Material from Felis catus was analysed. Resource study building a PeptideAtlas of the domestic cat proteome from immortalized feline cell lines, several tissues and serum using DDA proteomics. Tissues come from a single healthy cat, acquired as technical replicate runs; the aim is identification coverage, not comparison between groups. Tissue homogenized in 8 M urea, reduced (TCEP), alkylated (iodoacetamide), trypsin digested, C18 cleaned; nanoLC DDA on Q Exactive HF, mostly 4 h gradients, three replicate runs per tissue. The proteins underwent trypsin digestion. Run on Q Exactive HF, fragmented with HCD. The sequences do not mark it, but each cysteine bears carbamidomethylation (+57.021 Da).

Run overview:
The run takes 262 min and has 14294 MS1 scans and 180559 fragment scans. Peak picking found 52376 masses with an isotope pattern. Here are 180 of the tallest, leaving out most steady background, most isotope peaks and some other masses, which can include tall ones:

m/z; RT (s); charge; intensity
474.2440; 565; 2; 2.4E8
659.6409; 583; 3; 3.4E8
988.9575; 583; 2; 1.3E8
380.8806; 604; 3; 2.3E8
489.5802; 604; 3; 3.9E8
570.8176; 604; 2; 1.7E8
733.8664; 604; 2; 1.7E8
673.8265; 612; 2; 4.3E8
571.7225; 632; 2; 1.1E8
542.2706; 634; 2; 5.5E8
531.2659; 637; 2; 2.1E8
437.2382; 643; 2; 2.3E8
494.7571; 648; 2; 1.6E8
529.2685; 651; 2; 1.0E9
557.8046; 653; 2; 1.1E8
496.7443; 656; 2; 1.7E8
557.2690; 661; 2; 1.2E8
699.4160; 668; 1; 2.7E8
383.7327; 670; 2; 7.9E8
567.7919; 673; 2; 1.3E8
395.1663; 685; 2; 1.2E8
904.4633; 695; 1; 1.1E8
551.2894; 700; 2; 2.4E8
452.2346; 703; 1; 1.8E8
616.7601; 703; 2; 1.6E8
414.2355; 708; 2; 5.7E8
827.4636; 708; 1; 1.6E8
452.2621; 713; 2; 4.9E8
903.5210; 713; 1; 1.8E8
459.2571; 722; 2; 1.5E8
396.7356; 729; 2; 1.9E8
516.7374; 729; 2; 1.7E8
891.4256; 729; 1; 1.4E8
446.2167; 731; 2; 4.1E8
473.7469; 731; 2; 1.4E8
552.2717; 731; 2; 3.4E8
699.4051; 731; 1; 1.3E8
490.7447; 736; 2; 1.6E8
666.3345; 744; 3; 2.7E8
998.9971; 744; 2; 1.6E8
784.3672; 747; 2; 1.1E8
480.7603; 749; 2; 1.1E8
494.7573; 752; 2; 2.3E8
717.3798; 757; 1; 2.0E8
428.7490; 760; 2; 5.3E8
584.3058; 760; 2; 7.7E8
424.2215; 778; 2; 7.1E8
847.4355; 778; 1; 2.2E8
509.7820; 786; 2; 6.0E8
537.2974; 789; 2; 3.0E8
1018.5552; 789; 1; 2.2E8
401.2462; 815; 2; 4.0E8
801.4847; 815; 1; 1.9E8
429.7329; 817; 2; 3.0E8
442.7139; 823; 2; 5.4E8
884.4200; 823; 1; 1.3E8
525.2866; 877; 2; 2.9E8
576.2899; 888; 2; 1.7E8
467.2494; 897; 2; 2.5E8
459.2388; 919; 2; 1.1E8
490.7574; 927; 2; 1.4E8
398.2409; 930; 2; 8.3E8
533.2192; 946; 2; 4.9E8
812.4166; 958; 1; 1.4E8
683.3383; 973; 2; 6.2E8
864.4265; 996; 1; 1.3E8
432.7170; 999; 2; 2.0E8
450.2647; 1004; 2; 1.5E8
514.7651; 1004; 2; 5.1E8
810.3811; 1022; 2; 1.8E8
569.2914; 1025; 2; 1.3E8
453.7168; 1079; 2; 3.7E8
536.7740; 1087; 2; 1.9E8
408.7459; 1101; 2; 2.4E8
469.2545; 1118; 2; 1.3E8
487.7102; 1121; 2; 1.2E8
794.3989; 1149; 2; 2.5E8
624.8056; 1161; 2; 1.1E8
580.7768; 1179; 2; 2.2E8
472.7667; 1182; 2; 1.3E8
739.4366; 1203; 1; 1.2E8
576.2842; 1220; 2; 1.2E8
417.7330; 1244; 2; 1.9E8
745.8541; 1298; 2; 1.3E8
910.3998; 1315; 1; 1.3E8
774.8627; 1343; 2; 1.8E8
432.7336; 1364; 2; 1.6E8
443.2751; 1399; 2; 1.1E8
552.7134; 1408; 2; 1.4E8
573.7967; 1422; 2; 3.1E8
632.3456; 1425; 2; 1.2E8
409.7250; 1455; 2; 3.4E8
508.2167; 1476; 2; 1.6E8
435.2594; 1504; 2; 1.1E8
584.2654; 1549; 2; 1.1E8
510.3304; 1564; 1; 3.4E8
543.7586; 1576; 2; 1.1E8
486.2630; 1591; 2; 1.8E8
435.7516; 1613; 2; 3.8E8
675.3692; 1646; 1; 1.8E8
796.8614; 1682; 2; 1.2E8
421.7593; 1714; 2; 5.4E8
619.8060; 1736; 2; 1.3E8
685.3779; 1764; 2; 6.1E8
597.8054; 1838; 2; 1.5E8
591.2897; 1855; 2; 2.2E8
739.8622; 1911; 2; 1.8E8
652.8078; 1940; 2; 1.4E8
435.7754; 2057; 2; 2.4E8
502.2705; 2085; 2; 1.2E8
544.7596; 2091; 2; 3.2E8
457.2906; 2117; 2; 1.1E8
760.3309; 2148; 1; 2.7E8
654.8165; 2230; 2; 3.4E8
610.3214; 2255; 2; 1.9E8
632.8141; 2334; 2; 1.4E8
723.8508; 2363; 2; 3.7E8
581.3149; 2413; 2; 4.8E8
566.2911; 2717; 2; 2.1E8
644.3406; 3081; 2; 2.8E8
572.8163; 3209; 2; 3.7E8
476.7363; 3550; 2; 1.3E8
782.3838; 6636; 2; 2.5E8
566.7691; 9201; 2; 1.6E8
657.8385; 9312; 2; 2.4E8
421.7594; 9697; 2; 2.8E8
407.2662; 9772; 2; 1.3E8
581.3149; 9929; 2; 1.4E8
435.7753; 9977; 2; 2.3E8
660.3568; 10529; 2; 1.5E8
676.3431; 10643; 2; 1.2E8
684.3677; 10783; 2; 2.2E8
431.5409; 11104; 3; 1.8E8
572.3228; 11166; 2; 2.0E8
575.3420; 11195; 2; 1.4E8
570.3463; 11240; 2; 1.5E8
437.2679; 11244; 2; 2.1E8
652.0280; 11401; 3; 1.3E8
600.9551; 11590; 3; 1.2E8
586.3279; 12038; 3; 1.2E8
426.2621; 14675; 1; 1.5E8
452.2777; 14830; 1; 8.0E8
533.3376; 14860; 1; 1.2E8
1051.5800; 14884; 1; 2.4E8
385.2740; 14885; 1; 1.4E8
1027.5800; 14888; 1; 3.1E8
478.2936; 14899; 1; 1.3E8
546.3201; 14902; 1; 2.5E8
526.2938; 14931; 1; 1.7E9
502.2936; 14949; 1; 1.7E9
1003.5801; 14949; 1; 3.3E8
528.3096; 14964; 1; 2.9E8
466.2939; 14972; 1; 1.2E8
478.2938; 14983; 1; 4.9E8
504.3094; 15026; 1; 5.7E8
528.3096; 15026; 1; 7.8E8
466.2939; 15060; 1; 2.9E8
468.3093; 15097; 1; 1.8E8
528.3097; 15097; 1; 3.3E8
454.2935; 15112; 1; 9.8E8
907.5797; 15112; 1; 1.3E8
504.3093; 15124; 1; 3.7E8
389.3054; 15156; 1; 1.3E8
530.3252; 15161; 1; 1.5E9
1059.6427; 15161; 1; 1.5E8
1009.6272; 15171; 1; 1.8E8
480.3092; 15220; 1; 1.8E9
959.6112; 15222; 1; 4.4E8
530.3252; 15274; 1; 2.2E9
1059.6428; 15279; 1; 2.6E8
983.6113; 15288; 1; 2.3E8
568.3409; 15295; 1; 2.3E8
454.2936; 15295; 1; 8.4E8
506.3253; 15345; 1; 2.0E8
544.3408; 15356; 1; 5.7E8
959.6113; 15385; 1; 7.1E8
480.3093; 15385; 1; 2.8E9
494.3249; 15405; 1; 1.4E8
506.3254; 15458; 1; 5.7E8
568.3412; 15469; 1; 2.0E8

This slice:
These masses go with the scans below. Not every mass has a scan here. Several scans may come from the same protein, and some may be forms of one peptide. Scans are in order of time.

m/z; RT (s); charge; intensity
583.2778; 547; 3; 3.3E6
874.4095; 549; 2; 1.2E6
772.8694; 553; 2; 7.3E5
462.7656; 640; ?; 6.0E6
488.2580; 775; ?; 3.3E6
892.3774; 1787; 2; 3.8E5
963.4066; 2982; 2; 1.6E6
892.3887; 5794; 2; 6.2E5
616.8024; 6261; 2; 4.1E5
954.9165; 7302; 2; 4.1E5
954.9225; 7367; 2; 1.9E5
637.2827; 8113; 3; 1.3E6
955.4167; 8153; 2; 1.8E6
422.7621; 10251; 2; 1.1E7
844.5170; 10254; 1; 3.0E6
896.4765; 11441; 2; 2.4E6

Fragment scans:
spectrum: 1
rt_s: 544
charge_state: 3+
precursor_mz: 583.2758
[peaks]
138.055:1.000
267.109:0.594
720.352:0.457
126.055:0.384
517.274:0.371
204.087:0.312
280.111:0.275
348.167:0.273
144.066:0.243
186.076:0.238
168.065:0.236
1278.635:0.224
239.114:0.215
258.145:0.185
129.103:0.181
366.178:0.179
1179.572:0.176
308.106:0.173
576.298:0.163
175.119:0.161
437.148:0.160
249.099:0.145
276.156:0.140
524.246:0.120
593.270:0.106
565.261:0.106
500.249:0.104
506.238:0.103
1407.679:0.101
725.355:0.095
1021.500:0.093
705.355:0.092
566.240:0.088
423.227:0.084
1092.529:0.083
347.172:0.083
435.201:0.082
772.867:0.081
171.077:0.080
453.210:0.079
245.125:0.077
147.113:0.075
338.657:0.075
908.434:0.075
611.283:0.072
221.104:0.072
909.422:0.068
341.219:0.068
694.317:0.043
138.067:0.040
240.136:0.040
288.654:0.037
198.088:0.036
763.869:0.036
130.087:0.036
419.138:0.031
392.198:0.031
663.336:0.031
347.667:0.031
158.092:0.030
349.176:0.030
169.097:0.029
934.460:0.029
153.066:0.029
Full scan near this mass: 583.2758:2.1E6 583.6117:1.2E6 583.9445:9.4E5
Fragment assignments:
y1 +R 175.119
y5 517.274
y7 +ST 705.355
y9 +TQ 934.460
y10 +S 1021.500
y11 +A 1092.529
y12 +S 1179.572
y13 +V 1278.635
y14 +E 1407.679
b2 +HE 267.109
b3 +V 366.178
b4 +S 453.210
b5 +A 524.246
b6 +S 611.283
y1-NH3 158.092
y2-NH3 245.125
y5-NH3 500.249
b2-H2O 249.099
b3-H2O 348.167
b4-H2O 435.201
b5-H2O 506.238
b6-H2O 593.270
b7-H2O 694.317
b7-H2O²⁺ 347.667
b9-H2O 909.422
a2 239.114
oxonium HexNAc fragment 138.055
oxonium HexNAc fragment 144.066
oxonium HexNAc-2H2O 168.065
oxonium HexNAc-H2O 186.076
oxonium HexNAc 204.087
Y0²⁺ 772.867
int PA 169.097
int VSA-H2O 240.136
int VSA 258.145
Assignment: HEVSASTQSTPASSR, carrying O-linked sugar of composition HexNAc1 (+203.079 Da) at an undetermined site
Probability correct: 90%
From: Spectrin beta chain (SPTBN1, A0ABI7VQT8)

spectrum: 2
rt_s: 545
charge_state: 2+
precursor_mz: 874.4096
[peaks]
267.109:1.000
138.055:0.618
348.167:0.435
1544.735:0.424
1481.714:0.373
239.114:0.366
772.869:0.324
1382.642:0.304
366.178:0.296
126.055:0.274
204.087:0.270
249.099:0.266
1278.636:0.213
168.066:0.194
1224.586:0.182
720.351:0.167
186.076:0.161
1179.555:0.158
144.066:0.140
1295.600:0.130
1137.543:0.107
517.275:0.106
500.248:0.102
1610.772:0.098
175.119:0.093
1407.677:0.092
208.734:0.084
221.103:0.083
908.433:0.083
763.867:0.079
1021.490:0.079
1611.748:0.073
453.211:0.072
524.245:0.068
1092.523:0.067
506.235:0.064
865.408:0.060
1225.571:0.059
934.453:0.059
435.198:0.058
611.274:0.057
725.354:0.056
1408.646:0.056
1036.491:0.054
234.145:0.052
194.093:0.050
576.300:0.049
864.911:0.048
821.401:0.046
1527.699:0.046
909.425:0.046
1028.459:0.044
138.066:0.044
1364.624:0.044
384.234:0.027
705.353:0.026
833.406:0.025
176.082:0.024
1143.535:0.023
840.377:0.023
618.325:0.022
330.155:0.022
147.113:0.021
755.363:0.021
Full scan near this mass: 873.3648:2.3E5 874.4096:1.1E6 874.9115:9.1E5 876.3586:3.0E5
Fragment assignments:
y1 +R 175.119
y5 517.275
y6 +T 618.325
y7 +S 705.353
y8 +Q 833.406
y9 +T 934.453
y10 +S 1021.490
y11 +A 1092.523
y12 +S 1179.555
y13 +V 1278.636
y14 +E 1407.677
b2 +HE 267.109
b3 +V 366.178
b4 +S 453.211
b5 +A 524.245
b6 +S 611.274
b8 +TQ 840.377
b10 +ST 1028.459
y5-NH3 500.248
b2-H2O 249.099
b3-H2O 348.167
b4-H2O 435.198
b5-H2O 506.235
a2 239.114
oxonium HexNAc fragment 138.055
oxonium HexNAc fragment 144.066
oxonium HexNAc-2H2O 168.066
oxonium HexNAc-H2O 186.076
oxonium HexNAc 204.087
Y0²⁺ 772.869
Y0 1544.735
Assignment: HEVSASTQSTPASSR, carrying O-linked sugar of composition HexNAc1 (+203.079 Da) at an undetermined site
Probability correct: 90%
From: Spectrin beta chain (SPTBN1, A0ABI7VQT8)

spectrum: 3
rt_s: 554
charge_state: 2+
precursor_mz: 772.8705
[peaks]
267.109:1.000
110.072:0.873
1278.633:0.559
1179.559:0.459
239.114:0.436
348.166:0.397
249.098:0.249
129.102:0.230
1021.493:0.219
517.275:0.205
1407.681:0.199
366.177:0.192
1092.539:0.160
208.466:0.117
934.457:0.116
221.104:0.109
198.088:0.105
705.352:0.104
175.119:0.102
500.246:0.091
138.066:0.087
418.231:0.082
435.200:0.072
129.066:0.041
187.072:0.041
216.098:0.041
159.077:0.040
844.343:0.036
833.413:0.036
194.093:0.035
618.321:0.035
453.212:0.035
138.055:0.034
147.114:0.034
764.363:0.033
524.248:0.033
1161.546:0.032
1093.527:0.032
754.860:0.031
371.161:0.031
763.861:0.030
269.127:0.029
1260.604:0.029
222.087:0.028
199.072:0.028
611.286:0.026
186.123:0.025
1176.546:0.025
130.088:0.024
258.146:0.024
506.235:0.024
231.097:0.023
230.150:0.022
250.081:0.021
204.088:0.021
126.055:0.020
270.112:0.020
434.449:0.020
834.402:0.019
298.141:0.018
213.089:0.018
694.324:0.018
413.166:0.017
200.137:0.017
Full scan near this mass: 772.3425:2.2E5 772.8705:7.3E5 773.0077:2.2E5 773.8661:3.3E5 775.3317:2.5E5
Fragment assignments:
y1 +R 175.119
y5 517.275
y6 +T 618.321
y7 +S 705.352
y8 +Q 833.413
y9 +T 934.457
y10 +S 1021.493
y11 +A 1092.539
y12 +S 1179.559
y13 +V 1278.633
y14 +E 1407.681
b2 +HE 267.109
b3 +V 366.177
b4 +S 453.212
b5 +A 524.248
b6 +S 611.286
y5-NH3 500.246
y12-H2O 1161.546
b2-H2O 249.098
b3-H2O 348.166
b4-H2O 435.200
b5-H2O 506.235
b7-H2O 694.324
a2 239.114
parent-H2O²⁺ 763.861
parent-NH3²⁺ 764.363
int SA 159.077
int QS-H2O 198.088
int QS 216.098
int VSA 258.146
H immonium 110.072
Assignment: HEVSASTQSTPASSR
Probability correct: 99%
From: Spectrin beta chain (SPTBN1, A0ABI7VQT8)

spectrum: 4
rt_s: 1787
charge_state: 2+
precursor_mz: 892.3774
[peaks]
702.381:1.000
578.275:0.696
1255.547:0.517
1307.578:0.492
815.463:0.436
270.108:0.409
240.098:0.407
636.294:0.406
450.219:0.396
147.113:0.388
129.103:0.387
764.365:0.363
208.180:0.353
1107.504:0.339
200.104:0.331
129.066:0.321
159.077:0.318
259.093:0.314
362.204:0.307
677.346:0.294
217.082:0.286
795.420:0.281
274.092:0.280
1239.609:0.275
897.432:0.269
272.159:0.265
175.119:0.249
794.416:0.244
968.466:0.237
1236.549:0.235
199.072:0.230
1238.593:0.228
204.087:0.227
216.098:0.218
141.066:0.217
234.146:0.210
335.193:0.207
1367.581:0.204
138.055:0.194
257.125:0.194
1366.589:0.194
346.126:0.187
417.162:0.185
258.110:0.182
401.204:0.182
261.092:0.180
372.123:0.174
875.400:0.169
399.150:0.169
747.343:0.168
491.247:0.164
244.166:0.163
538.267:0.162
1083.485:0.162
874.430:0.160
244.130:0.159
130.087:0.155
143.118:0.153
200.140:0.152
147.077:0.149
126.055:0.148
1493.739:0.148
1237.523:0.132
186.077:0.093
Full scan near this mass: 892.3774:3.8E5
Fragment assignments:
y1 +K 147.113
y2 +S 234.146
y3 +T 335.193
y4 +D 450.219
y5 +W 636.294
y6 +Q 764.365
y9 +SQQ 1107.504
y10 +E 1236.549
y11 +M 1367.581
b2 +AS 159.077
b4 +EE 417.162
y1-H2O 129.103
y1-NH3 130.087
y7-NH3 875.400
b2-H2O 141.066
b3-H2O 270.108
b4-H2O 399.150
int SEE 346.126
Assignment: ASEEMESQQQWDTSK
Probability correct: 99%
From: Spectrin beta chain (SPTBN1, A0ABI7VQT8)

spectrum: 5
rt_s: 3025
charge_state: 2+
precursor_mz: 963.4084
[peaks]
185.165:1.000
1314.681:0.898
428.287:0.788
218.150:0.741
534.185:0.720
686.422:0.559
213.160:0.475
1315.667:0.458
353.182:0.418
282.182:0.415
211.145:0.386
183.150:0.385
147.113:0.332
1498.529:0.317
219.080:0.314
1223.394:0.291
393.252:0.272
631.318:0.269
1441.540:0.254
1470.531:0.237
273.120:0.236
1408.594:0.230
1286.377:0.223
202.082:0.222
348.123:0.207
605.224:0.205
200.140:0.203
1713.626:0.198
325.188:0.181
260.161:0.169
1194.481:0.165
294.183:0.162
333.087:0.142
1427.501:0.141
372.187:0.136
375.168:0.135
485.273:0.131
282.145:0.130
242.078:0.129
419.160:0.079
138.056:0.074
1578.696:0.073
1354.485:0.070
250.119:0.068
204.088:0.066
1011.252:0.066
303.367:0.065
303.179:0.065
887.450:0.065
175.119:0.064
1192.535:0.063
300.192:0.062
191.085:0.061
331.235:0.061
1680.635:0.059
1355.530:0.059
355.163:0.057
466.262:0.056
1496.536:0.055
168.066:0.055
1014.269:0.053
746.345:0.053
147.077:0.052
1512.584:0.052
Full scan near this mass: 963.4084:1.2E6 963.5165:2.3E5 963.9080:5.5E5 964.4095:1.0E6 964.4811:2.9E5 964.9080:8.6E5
Fragment assignments:
y1 +R 175.119
y2 +Q 303.179
y6 631.318
y7 +N(+0.98) 746.345
y11 1192.535
y13 +DT 1408.594
y15 +AV 1578.696
b2 +M(+15.99)A 219.080
b3 +E 348.123
b4 +A 419.160
b4-CH4SO 355.163
a2 191.085
Assignment: M(+15.99)AEAVDTSEMVN(+0.98)GAAEQR
Probability correct: 80%
From: Spectrin beta chain (SPTBN1, A0ABI7VQT8), if the peptide is right

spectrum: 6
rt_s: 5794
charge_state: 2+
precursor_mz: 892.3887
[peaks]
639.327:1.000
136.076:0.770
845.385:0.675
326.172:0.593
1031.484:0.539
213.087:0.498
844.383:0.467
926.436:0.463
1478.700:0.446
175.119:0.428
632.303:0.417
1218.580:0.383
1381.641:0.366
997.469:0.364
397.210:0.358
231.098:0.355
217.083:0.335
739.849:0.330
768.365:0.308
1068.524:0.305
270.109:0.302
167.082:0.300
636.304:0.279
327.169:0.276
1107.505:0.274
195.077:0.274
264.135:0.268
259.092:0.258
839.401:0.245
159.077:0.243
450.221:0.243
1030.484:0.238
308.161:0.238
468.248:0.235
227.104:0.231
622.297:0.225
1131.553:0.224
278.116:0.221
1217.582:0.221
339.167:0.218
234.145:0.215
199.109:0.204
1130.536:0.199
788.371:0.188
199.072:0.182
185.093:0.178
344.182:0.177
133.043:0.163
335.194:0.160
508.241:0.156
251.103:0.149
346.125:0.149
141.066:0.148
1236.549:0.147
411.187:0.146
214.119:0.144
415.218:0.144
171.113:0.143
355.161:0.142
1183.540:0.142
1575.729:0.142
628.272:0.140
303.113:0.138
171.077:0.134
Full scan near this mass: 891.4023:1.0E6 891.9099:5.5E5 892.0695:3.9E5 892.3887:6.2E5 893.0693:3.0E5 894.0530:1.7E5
The same precursor as scan 4, but 67 min later. Recurring here: that scan's b2, y2, y3, y4, y5, y9 and y10.
Fragment assignments:
y2 +SK 234.145
y3 +T 335.194
y4 +D 450.221
y5 +W 636.304
y9 1107.505
y10 +E 1236.549
b2 +AS 159.077
b2-H2O 141.066
b3-H2O 270.109
Assignment: ASEEMESQQQWDTSK
Probability correct: 90%
From: Spectrin beta chain (SPTBN1, A0ABI7VQT8)

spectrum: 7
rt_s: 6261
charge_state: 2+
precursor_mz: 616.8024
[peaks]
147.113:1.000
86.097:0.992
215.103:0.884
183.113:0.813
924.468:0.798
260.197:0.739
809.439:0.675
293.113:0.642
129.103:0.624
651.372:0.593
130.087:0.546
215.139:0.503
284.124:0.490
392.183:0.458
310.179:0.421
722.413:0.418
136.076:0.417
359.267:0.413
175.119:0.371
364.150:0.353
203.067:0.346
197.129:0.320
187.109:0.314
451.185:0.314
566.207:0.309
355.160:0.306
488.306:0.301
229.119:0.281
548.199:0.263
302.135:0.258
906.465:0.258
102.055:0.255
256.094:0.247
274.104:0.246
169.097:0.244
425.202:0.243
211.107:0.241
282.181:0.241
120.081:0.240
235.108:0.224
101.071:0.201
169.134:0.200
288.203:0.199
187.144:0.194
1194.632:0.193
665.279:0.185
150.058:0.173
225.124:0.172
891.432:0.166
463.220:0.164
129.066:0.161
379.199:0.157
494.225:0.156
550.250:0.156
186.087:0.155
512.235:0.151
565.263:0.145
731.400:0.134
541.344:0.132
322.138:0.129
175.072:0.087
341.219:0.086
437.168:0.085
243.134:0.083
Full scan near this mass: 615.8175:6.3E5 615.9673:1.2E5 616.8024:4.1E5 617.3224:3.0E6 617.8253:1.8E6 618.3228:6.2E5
Fragment assignments:
y1 +K 147.113
b2 +EI 243.134
y1-H2O 129.103
y1-NH3 130.087
b2-H2O 225.124
a1 102.055
a2 215.139
L/I immonium 86.097
Q immonium 101.071
Assignment: EIGQSVDEVEK
Probability correct: 35%
From: Spectrin beta chain (SPTBN1, A0ABI7VQT8), if the peptide is right

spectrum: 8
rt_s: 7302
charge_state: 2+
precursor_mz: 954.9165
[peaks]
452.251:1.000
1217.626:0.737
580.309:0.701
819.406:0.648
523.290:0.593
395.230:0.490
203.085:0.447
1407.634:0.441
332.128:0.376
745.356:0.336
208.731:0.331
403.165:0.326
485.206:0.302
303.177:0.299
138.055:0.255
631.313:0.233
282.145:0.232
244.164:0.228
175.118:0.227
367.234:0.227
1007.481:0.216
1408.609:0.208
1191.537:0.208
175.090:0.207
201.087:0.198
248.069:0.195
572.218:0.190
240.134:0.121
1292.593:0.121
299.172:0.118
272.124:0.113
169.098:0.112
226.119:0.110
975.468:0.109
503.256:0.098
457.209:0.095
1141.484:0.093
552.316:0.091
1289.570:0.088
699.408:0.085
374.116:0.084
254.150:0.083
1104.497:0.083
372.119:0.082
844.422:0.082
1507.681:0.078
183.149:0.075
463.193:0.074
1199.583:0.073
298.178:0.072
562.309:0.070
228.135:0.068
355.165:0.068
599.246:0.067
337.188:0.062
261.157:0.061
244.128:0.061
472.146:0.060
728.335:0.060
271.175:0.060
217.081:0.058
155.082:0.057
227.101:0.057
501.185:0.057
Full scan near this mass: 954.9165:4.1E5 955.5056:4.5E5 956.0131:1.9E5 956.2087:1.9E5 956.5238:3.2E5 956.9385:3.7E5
Fragment assignments:
y1 +R 175.118
y2 +Q 303.177
y4 +AE 503.256
y6 +GA 631.313
y7 +N 745.356
y8 +V 844.422
y9 +M 975.468
y10 +E 1104.497
y11 +S 1191.537
y12 +T 1292.593
y13 +D 1407.634
b2 +MA 203.085
b3 +E 332.128
b4 +A 403.165
y7-NH3 728.335
b6-H2O 599.246
a2 175.090
int AEA 272.124
Assignment: MAEAVDTSEMVNGAAEQR
Probability correct: 99%
From: Spectrin beta chain (SPTBN1, A0ABI7VQT8)

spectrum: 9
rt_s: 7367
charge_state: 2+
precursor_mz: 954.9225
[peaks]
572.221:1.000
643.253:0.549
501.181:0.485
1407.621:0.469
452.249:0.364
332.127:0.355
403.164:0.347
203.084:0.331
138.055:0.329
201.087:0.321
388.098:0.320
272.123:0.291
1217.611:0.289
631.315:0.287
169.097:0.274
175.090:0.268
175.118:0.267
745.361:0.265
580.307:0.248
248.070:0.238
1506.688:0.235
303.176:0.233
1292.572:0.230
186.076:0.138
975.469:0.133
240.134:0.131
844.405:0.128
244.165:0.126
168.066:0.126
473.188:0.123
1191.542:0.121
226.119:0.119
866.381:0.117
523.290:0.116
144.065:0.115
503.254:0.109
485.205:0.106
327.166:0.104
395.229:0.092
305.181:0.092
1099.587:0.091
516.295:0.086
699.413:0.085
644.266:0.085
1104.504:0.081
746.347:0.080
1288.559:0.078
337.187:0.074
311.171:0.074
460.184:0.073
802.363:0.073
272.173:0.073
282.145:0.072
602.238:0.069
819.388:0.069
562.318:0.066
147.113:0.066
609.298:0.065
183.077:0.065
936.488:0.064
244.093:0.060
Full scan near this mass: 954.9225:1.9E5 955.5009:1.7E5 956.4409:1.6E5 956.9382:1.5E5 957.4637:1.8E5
Same precursor as scan 8. Recurring here: that scan's y4, y6, y7, y9, y10, y11, y12 and y13.
Fragment assignments:
y1 +R 175.118
y2 +Q 303.176
y4 +AE 503.254
y6 +GA 631.315
y7 +N 745.361
y9 +MV 975.469
y10 +E 1104.504
y11 +S 1191.542
y12 +T 1292.572
y13 +D 1407.621
y14 +V 1506.688
b2 +MA 203.084
b3 +E 332.127
b4 +A 403.164
a2 175.090
int AEA 272.123
Assignment: MAEAVDTSEMVNGAAEQR
Probability correct: 99%
From: Spectrin beta chain (SPTBN1, A0ABI7VQT8)

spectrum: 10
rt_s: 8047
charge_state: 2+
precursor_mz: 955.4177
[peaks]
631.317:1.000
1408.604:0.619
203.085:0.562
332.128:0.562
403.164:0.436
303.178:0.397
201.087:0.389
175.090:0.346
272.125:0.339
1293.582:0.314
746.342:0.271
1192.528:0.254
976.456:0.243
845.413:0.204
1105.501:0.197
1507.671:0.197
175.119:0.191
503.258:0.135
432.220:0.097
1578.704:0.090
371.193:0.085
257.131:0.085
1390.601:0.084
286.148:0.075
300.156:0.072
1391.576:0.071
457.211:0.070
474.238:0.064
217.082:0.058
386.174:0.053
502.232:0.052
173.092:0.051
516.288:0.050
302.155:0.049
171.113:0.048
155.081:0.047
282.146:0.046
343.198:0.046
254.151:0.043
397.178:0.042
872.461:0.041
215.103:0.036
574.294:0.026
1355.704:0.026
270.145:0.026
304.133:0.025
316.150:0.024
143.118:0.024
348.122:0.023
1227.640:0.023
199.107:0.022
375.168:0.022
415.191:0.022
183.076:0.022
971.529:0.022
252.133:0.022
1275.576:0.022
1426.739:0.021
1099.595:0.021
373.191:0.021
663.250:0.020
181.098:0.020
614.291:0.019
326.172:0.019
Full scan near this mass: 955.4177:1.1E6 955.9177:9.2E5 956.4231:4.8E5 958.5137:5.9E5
Against scan 9, the neutral mass is about 0.99 Da heavier. The peaks in common include that scan's b2, b3, b4, y1, y2, y4 and y6. Moved by the same mass: that scan's y7 to 746.342, y9 to 976.456, y10 to 1105.501, y11 to 1192.528, y12 to 1293.582.
Fragment assignments:
y1 +R 175.119
y2 +Q 303.178
y3 +E 432.220
y4 +A 503.258
y5 +A 574.294
y6 +G 631.317
y7 +N(+0.98) 746.342
y8 +V 845.413
y9 +M 976.456
y10 +E 1105.501
y11 +S 1192.528
y12 +T 1293.582
y13 +D 1408.604
y14 +V 1507.671
y15 +A 1578.704
b2 +MA 203.085
b3 +E 332.128
b4 +A 403.164
b5 +V 502.232
y2-NH3 286.148
y3-NH3 415.191
y6-NH3 614.291
y12-H2O 1275.576
y13-H2O 1390.601
y13-NH3 1391.576
a2 175.090
a3 304.133
a4 375.168
a5 474.238
int AV-CO 143.118
int AV 171.113
int AE-CO 173.092
int AE-H2O 183.076
int AE 201.087
int VD 215.103
int DT 217.082
int AEA 272.125
int EAV-H2O 282.146
int EAV 300.156
int VDT 316.150
int SEM 348.122
int AEAV 371.193
Assignment: MAEAVDTSEMVN(+0.98)GAAEQR
Probability correct: 99%
From: Spectrin beta chain (SPTBN1, A0ABI7VQT8)

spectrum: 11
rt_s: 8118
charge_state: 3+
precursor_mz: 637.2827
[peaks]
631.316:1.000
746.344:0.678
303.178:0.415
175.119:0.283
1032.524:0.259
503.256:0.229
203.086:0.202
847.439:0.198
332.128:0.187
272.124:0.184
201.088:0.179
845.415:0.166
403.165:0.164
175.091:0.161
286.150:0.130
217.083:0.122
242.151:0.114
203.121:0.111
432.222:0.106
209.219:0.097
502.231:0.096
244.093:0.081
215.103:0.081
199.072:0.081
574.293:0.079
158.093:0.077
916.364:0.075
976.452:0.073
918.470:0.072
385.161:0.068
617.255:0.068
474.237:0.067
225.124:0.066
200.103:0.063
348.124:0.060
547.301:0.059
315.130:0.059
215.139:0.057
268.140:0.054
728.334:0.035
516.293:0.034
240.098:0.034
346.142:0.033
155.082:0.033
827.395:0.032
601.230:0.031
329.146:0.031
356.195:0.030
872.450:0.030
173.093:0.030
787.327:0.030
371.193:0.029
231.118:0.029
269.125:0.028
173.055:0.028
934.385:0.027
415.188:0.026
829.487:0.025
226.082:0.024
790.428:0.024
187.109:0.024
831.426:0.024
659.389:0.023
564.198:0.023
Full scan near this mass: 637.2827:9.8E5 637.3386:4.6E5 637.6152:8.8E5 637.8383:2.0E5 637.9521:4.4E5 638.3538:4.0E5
The same neutral mass as scan 10, in a different charge state. Shared peaks include that scan's y2, y3, y4, y5, y6, y7, y8 and y9.
Fragment assignments:
y1 +R 175.119
y2 +Q 303.178
y3 +E 432.222
y4 +A 503.256
y5 +A 574.293
y6 +G 631.316
y7 +N(+0.98) 746.344
y8 +V 845.415
y9 +M 976.452
b2 +MA 203.086
b3 +E 332.128
b4 +A 403.165
b5 +V 502.231
b6 +D 617.255
b9 +TSE 934.385
y1-NH3 158.093
y2-NH3 286.150
y3-NH3 415.188
y7-H2O 728.334
y8-H2O 827.395
b4-H2O 385.161
b8-H2O 787.327
b9-H2O 916.364
a2 175.091
a5 474.237
int N(+0.98)G 173.055
int AE-CO 173.093
int VD-CO 187.109
int DT-H2O 199.072
int GAA 200.103
int AE 201.088
int MV-CO 203.121
int VD 215.103
int DT 217.083
int MV 231.118
int N(+0.98)GA 244.093
int AEA 272.124
int N(+0.98)GAA 315.130
int AEQ 329.146
int MVN(+0.98) 346.142
int SEM 348.124
int AEAV 371.193
Assignment: MAEAVDTSEMVN(+0.98)GAAEQR
Probability correct: 99%
From: Spectrin beta chain (SPTBN1, A0ABI7VQT8)

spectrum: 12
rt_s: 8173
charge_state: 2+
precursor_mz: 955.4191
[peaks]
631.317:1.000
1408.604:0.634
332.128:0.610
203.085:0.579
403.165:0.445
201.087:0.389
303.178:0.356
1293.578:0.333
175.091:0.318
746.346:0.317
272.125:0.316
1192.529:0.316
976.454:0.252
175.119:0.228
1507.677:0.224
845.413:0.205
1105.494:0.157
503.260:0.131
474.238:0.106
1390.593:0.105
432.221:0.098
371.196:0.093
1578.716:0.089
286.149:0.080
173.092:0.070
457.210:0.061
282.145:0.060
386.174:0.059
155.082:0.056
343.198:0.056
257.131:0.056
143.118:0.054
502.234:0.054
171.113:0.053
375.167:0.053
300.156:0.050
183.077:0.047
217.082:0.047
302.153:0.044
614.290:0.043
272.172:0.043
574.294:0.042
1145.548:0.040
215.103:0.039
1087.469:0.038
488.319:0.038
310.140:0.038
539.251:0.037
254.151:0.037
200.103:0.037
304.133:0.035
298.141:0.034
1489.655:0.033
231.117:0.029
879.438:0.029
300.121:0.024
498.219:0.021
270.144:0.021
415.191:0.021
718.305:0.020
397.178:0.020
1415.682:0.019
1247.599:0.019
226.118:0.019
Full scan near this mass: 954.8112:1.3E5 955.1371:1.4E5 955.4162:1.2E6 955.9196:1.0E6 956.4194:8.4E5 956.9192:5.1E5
Same neutral mass as scan 11, in a different charge state. Shared peaks include that scan's y2, y3, y4, y5, y6, y7, y8 and y9.
Fragment assignments:
y1 +R 175.119
y2 +Q 303.178
y3 +E 432.221
y4 +A 503.260
y5 +A 574.294
y6 +G 631.317
y7 +N(+0.98) 746.346
y8 +V 845.413
y9 +M 976.454
y10 +E 1105.494
y11 +S 1192.529
y12 +T 1293.578
y13 +D 1408.604
y14 +V 1507.677
y15 +A 1578.716
b2 +MA 203.085
b3 +E 332.128
b4 +A 403.165
b5 +V 502.234
b7 +DT 718.305
y2-NH3 286.149
y3-NH3 415.191
y6-NH3 614.290
y13-H2O 1390.593
y14-H2O 1489.655
a2 175.091
a3 304.133
a4 375.167
a5 474.238
int AV-CO 143.118
int AV 171.113
int AE-CO 173.092
int AE-H2O 183.077
int GAA 200.103
int AE 201.087
int VD 215.103
int DT 217.082
int MV 231.117
int AEA 272.125
int EAV-H2O 282.145
int EAV 300.156
int AEAV 371.196
Assignment: MAEAVDTSEMVN(+0.98)GAAEQR
Probability correct: 99%
From: Spectrin beta chain (SPTBN1, A0ABI7VQT8)

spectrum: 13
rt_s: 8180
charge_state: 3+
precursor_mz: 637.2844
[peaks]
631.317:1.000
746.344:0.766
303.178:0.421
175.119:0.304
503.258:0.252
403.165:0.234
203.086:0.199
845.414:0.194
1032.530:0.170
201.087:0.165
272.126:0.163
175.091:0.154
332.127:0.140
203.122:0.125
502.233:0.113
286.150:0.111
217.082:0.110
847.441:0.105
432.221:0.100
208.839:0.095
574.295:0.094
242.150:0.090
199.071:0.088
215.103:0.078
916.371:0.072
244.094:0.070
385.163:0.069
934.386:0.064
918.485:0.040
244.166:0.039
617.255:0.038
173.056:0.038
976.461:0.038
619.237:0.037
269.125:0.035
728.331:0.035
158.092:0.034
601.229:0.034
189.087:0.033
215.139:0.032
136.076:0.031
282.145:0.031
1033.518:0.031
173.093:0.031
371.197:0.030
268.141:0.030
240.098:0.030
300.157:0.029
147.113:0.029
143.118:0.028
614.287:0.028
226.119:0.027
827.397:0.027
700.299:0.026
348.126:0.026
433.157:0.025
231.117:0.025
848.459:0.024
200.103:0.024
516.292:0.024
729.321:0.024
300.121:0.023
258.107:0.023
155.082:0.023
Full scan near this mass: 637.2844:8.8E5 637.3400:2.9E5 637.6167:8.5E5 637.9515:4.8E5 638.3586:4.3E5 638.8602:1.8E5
Same precursor as scan 11. Recurring here: that scan's y2, y3, y4, y5, y6, y7, y8 and y9.
Fragment assignments:
y1 +R 175.119
y2 +Q 303.178
y3 +E 432.221
y4 +A 503.258
y5 +A 574.295
y6 +G 631.317
y7 +N(+0.98) 746.344
y8 +V 845.414
y9 +M 976.461
b2 +MA 203.086
b3 +E 332.127
b4 +A 403.165
b5 +V 502.233
b6 +D 617.255
b9 +TSE 934.386
y1-NH3 158.092
y2-NH3 286.150
y6-NH3 614.287
y7-H2O 728.331
y7-NH3 729.321
y8-H2O 827.397
b7-H2O 700.299
b9-H2O 916.371
a2 175.091
int N(+0.98)G 173.056
int AE-CO 173.093
int TS 189.087
int DT-H2O 199.071
int GAA 200.103
int AE 201.087
int MV-CO 203.122
int VD 215.103
int DT 217.082
int MV 231.117
int EQ-H2O 240.098
int N(+0.98)GA 244.094
int EQ 258.107
int AEA 272.126
int EAV-H2O 282.145
int EAV 300.157
int SEM 348.126
int DTSE 433.157
Assignment: MAEAVDTSEMVN(+0.98)GAAEQR
Probability correct: 99%
From: Spectrin beta chain (SPTBN1, A0ABI7VQT8)

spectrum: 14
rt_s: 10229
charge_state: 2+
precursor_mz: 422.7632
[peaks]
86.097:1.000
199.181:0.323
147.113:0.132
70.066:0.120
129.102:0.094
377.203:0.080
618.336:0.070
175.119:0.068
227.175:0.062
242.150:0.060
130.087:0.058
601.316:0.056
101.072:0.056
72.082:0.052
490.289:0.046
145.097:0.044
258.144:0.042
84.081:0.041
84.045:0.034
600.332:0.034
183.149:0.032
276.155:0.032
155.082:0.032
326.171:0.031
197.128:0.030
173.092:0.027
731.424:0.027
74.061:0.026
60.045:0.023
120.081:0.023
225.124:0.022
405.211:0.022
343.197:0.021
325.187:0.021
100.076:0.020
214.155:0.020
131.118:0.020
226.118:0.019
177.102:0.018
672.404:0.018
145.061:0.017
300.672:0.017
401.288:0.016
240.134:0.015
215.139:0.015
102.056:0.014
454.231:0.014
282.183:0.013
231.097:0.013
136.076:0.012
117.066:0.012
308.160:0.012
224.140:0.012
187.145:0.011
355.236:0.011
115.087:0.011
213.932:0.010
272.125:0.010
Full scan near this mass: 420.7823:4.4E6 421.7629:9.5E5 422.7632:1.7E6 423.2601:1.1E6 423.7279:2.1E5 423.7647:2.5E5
Fragment assignments:
y1 +K 147.113
y2 +E 276.155
y3 +T 377.203
y4 +L 490.289
y5 +Q 618.336
y6 +L 731.424
b2 +LL 227.175
b3 +Q 355.236
y1-H2O 129.102
y1-NH3 130.087
y2-H2O 258.144
y5-H2O 600.332
y5-NH3 601.316
y5-H2O²⁺ 300.672
a2 199.181
int LT-CO 187.145
int LT-H2O 197.128
int LQ-CO 214.155
int LT 215.139
int TE 231.097
int LQ 242.150
int QLT-H2O 325.187
int QLT 343.197
T immonium 74.061
E-H2O immonium 84.045
K-NH3 immonium 84.081
L/I immonium 86.097
Q immonium 101.072
E immonium 102.056
Assignment: LLQLTEK
Probability correct: 95%
From: Spectrin beta chain (SPTBN1, A0ABI7VQT8)

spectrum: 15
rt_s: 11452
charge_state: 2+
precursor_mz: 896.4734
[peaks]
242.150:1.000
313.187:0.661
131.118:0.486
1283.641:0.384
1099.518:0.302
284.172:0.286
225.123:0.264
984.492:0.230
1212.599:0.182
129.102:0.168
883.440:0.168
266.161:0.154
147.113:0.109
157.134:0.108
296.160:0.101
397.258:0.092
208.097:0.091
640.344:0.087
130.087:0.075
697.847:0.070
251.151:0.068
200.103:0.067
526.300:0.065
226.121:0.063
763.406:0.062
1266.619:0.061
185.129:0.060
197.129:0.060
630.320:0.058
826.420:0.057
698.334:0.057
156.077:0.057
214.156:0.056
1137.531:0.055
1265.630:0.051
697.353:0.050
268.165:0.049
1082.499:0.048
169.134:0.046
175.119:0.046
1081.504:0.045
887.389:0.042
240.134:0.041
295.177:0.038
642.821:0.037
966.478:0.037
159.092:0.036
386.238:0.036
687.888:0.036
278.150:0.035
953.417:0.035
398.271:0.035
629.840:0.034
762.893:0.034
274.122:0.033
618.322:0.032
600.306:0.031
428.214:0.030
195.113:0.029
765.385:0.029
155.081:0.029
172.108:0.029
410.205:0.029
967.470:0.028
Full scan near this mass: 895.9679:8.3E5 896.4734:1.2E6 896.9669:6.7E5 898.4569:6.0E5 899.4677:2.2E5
Fragment assignments:
y1 +K 147.113
y2 +H 284.172
y3 +L 397.258
y4 +E 526.300
y5 +N 640.344
y6 +W 826.420
y7 +G 883.440
y8 +T 984.492
y9 +D 1099.518
y10 +L 1212.599
y11 +A 1283.641
y13²⁺ +LQ 762.893
b11 1266.619
b12²⁺ +E 698.334
y1-H2O 129.102
y1-NH3 130.087
y2-H2O 266.161
y8-H2O 966.478
y8-NH3 967.470
y9-H2O 1081.504
y9-NH3 1082.499
y11-H2O 1265.630
y12-H2O²⁺ 697.353
y12-NH3²⁺ 697.847
int LQA 313.187
int QALD 428.214
W immonium 159.092
Assignment: (-17.03)-QRLQALDTGWNELHK
Probability correct: 99%
From: Spectrin beta chain (SPTBN1, A0ABI7VQT8)

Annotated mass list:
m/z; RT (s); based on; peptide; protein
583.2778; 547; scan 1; HEVSASTQSTPASSR with O-linked sugar of composition HexNAc1 (+203.079 Da); the site is not settled; SPTBN1
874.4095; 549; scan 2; HEVSASTQSTPASSR with O-linked sugar of composition HexNAc1 (+203.079 Da) (unlocalised); SPTBN1
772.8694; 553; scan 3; HEVSASTQSTPASSR; SPTBN1
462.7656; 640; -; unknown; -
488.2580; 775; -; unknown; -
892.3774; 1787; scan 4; ASEEMESQQQWDTSK; SPTBN1
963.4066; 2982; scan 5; M(+15.99)AEAVDTSEMVN(+0.98)GAAEQR (uncertain); SPTBN1, if the peptide is right
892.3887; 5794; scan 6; ASEEMESQQQWDTSK; SPTBN1
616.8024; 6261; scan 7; EIGQSVDEVEK (only a guess); SPTBN1, if the peptide is right
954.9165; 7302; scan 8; MAEAVDTSEMVNGAAEQR; SPTBN1
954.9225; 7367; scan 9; MAEAVDTSEMVNGAAEQR; SPTBN1
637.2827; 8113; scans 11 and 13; MAEAVDTSEMVN(+0.98)GAAEQR; SPTBN1
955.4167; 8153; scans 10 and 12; MAEAVDTSEMVN(+0.98)GAAEQR; SPTBN1
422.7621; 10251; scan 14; LLQLTEK; SPTBN1
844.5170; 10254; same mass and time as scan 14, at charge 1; LLQLTEK; SPTBN1
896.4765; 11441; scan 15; (-17.03)-QRLQALDTGWNELHK; SPTBN1

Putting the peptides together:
- Scans 1, 2, 3, 4, 6, 8, 9, 10, 11, 12, 13, 14 and 15: 5 peptides of Spectrin beta chain (SPTBN1, A0ABI7VQT8). These scans cover residues 1142-1156, 1994-2000, 2111-2125, 2143-2160 and 2313-2327 of its 2366 residues. Scans 5 and 7 may belong here too.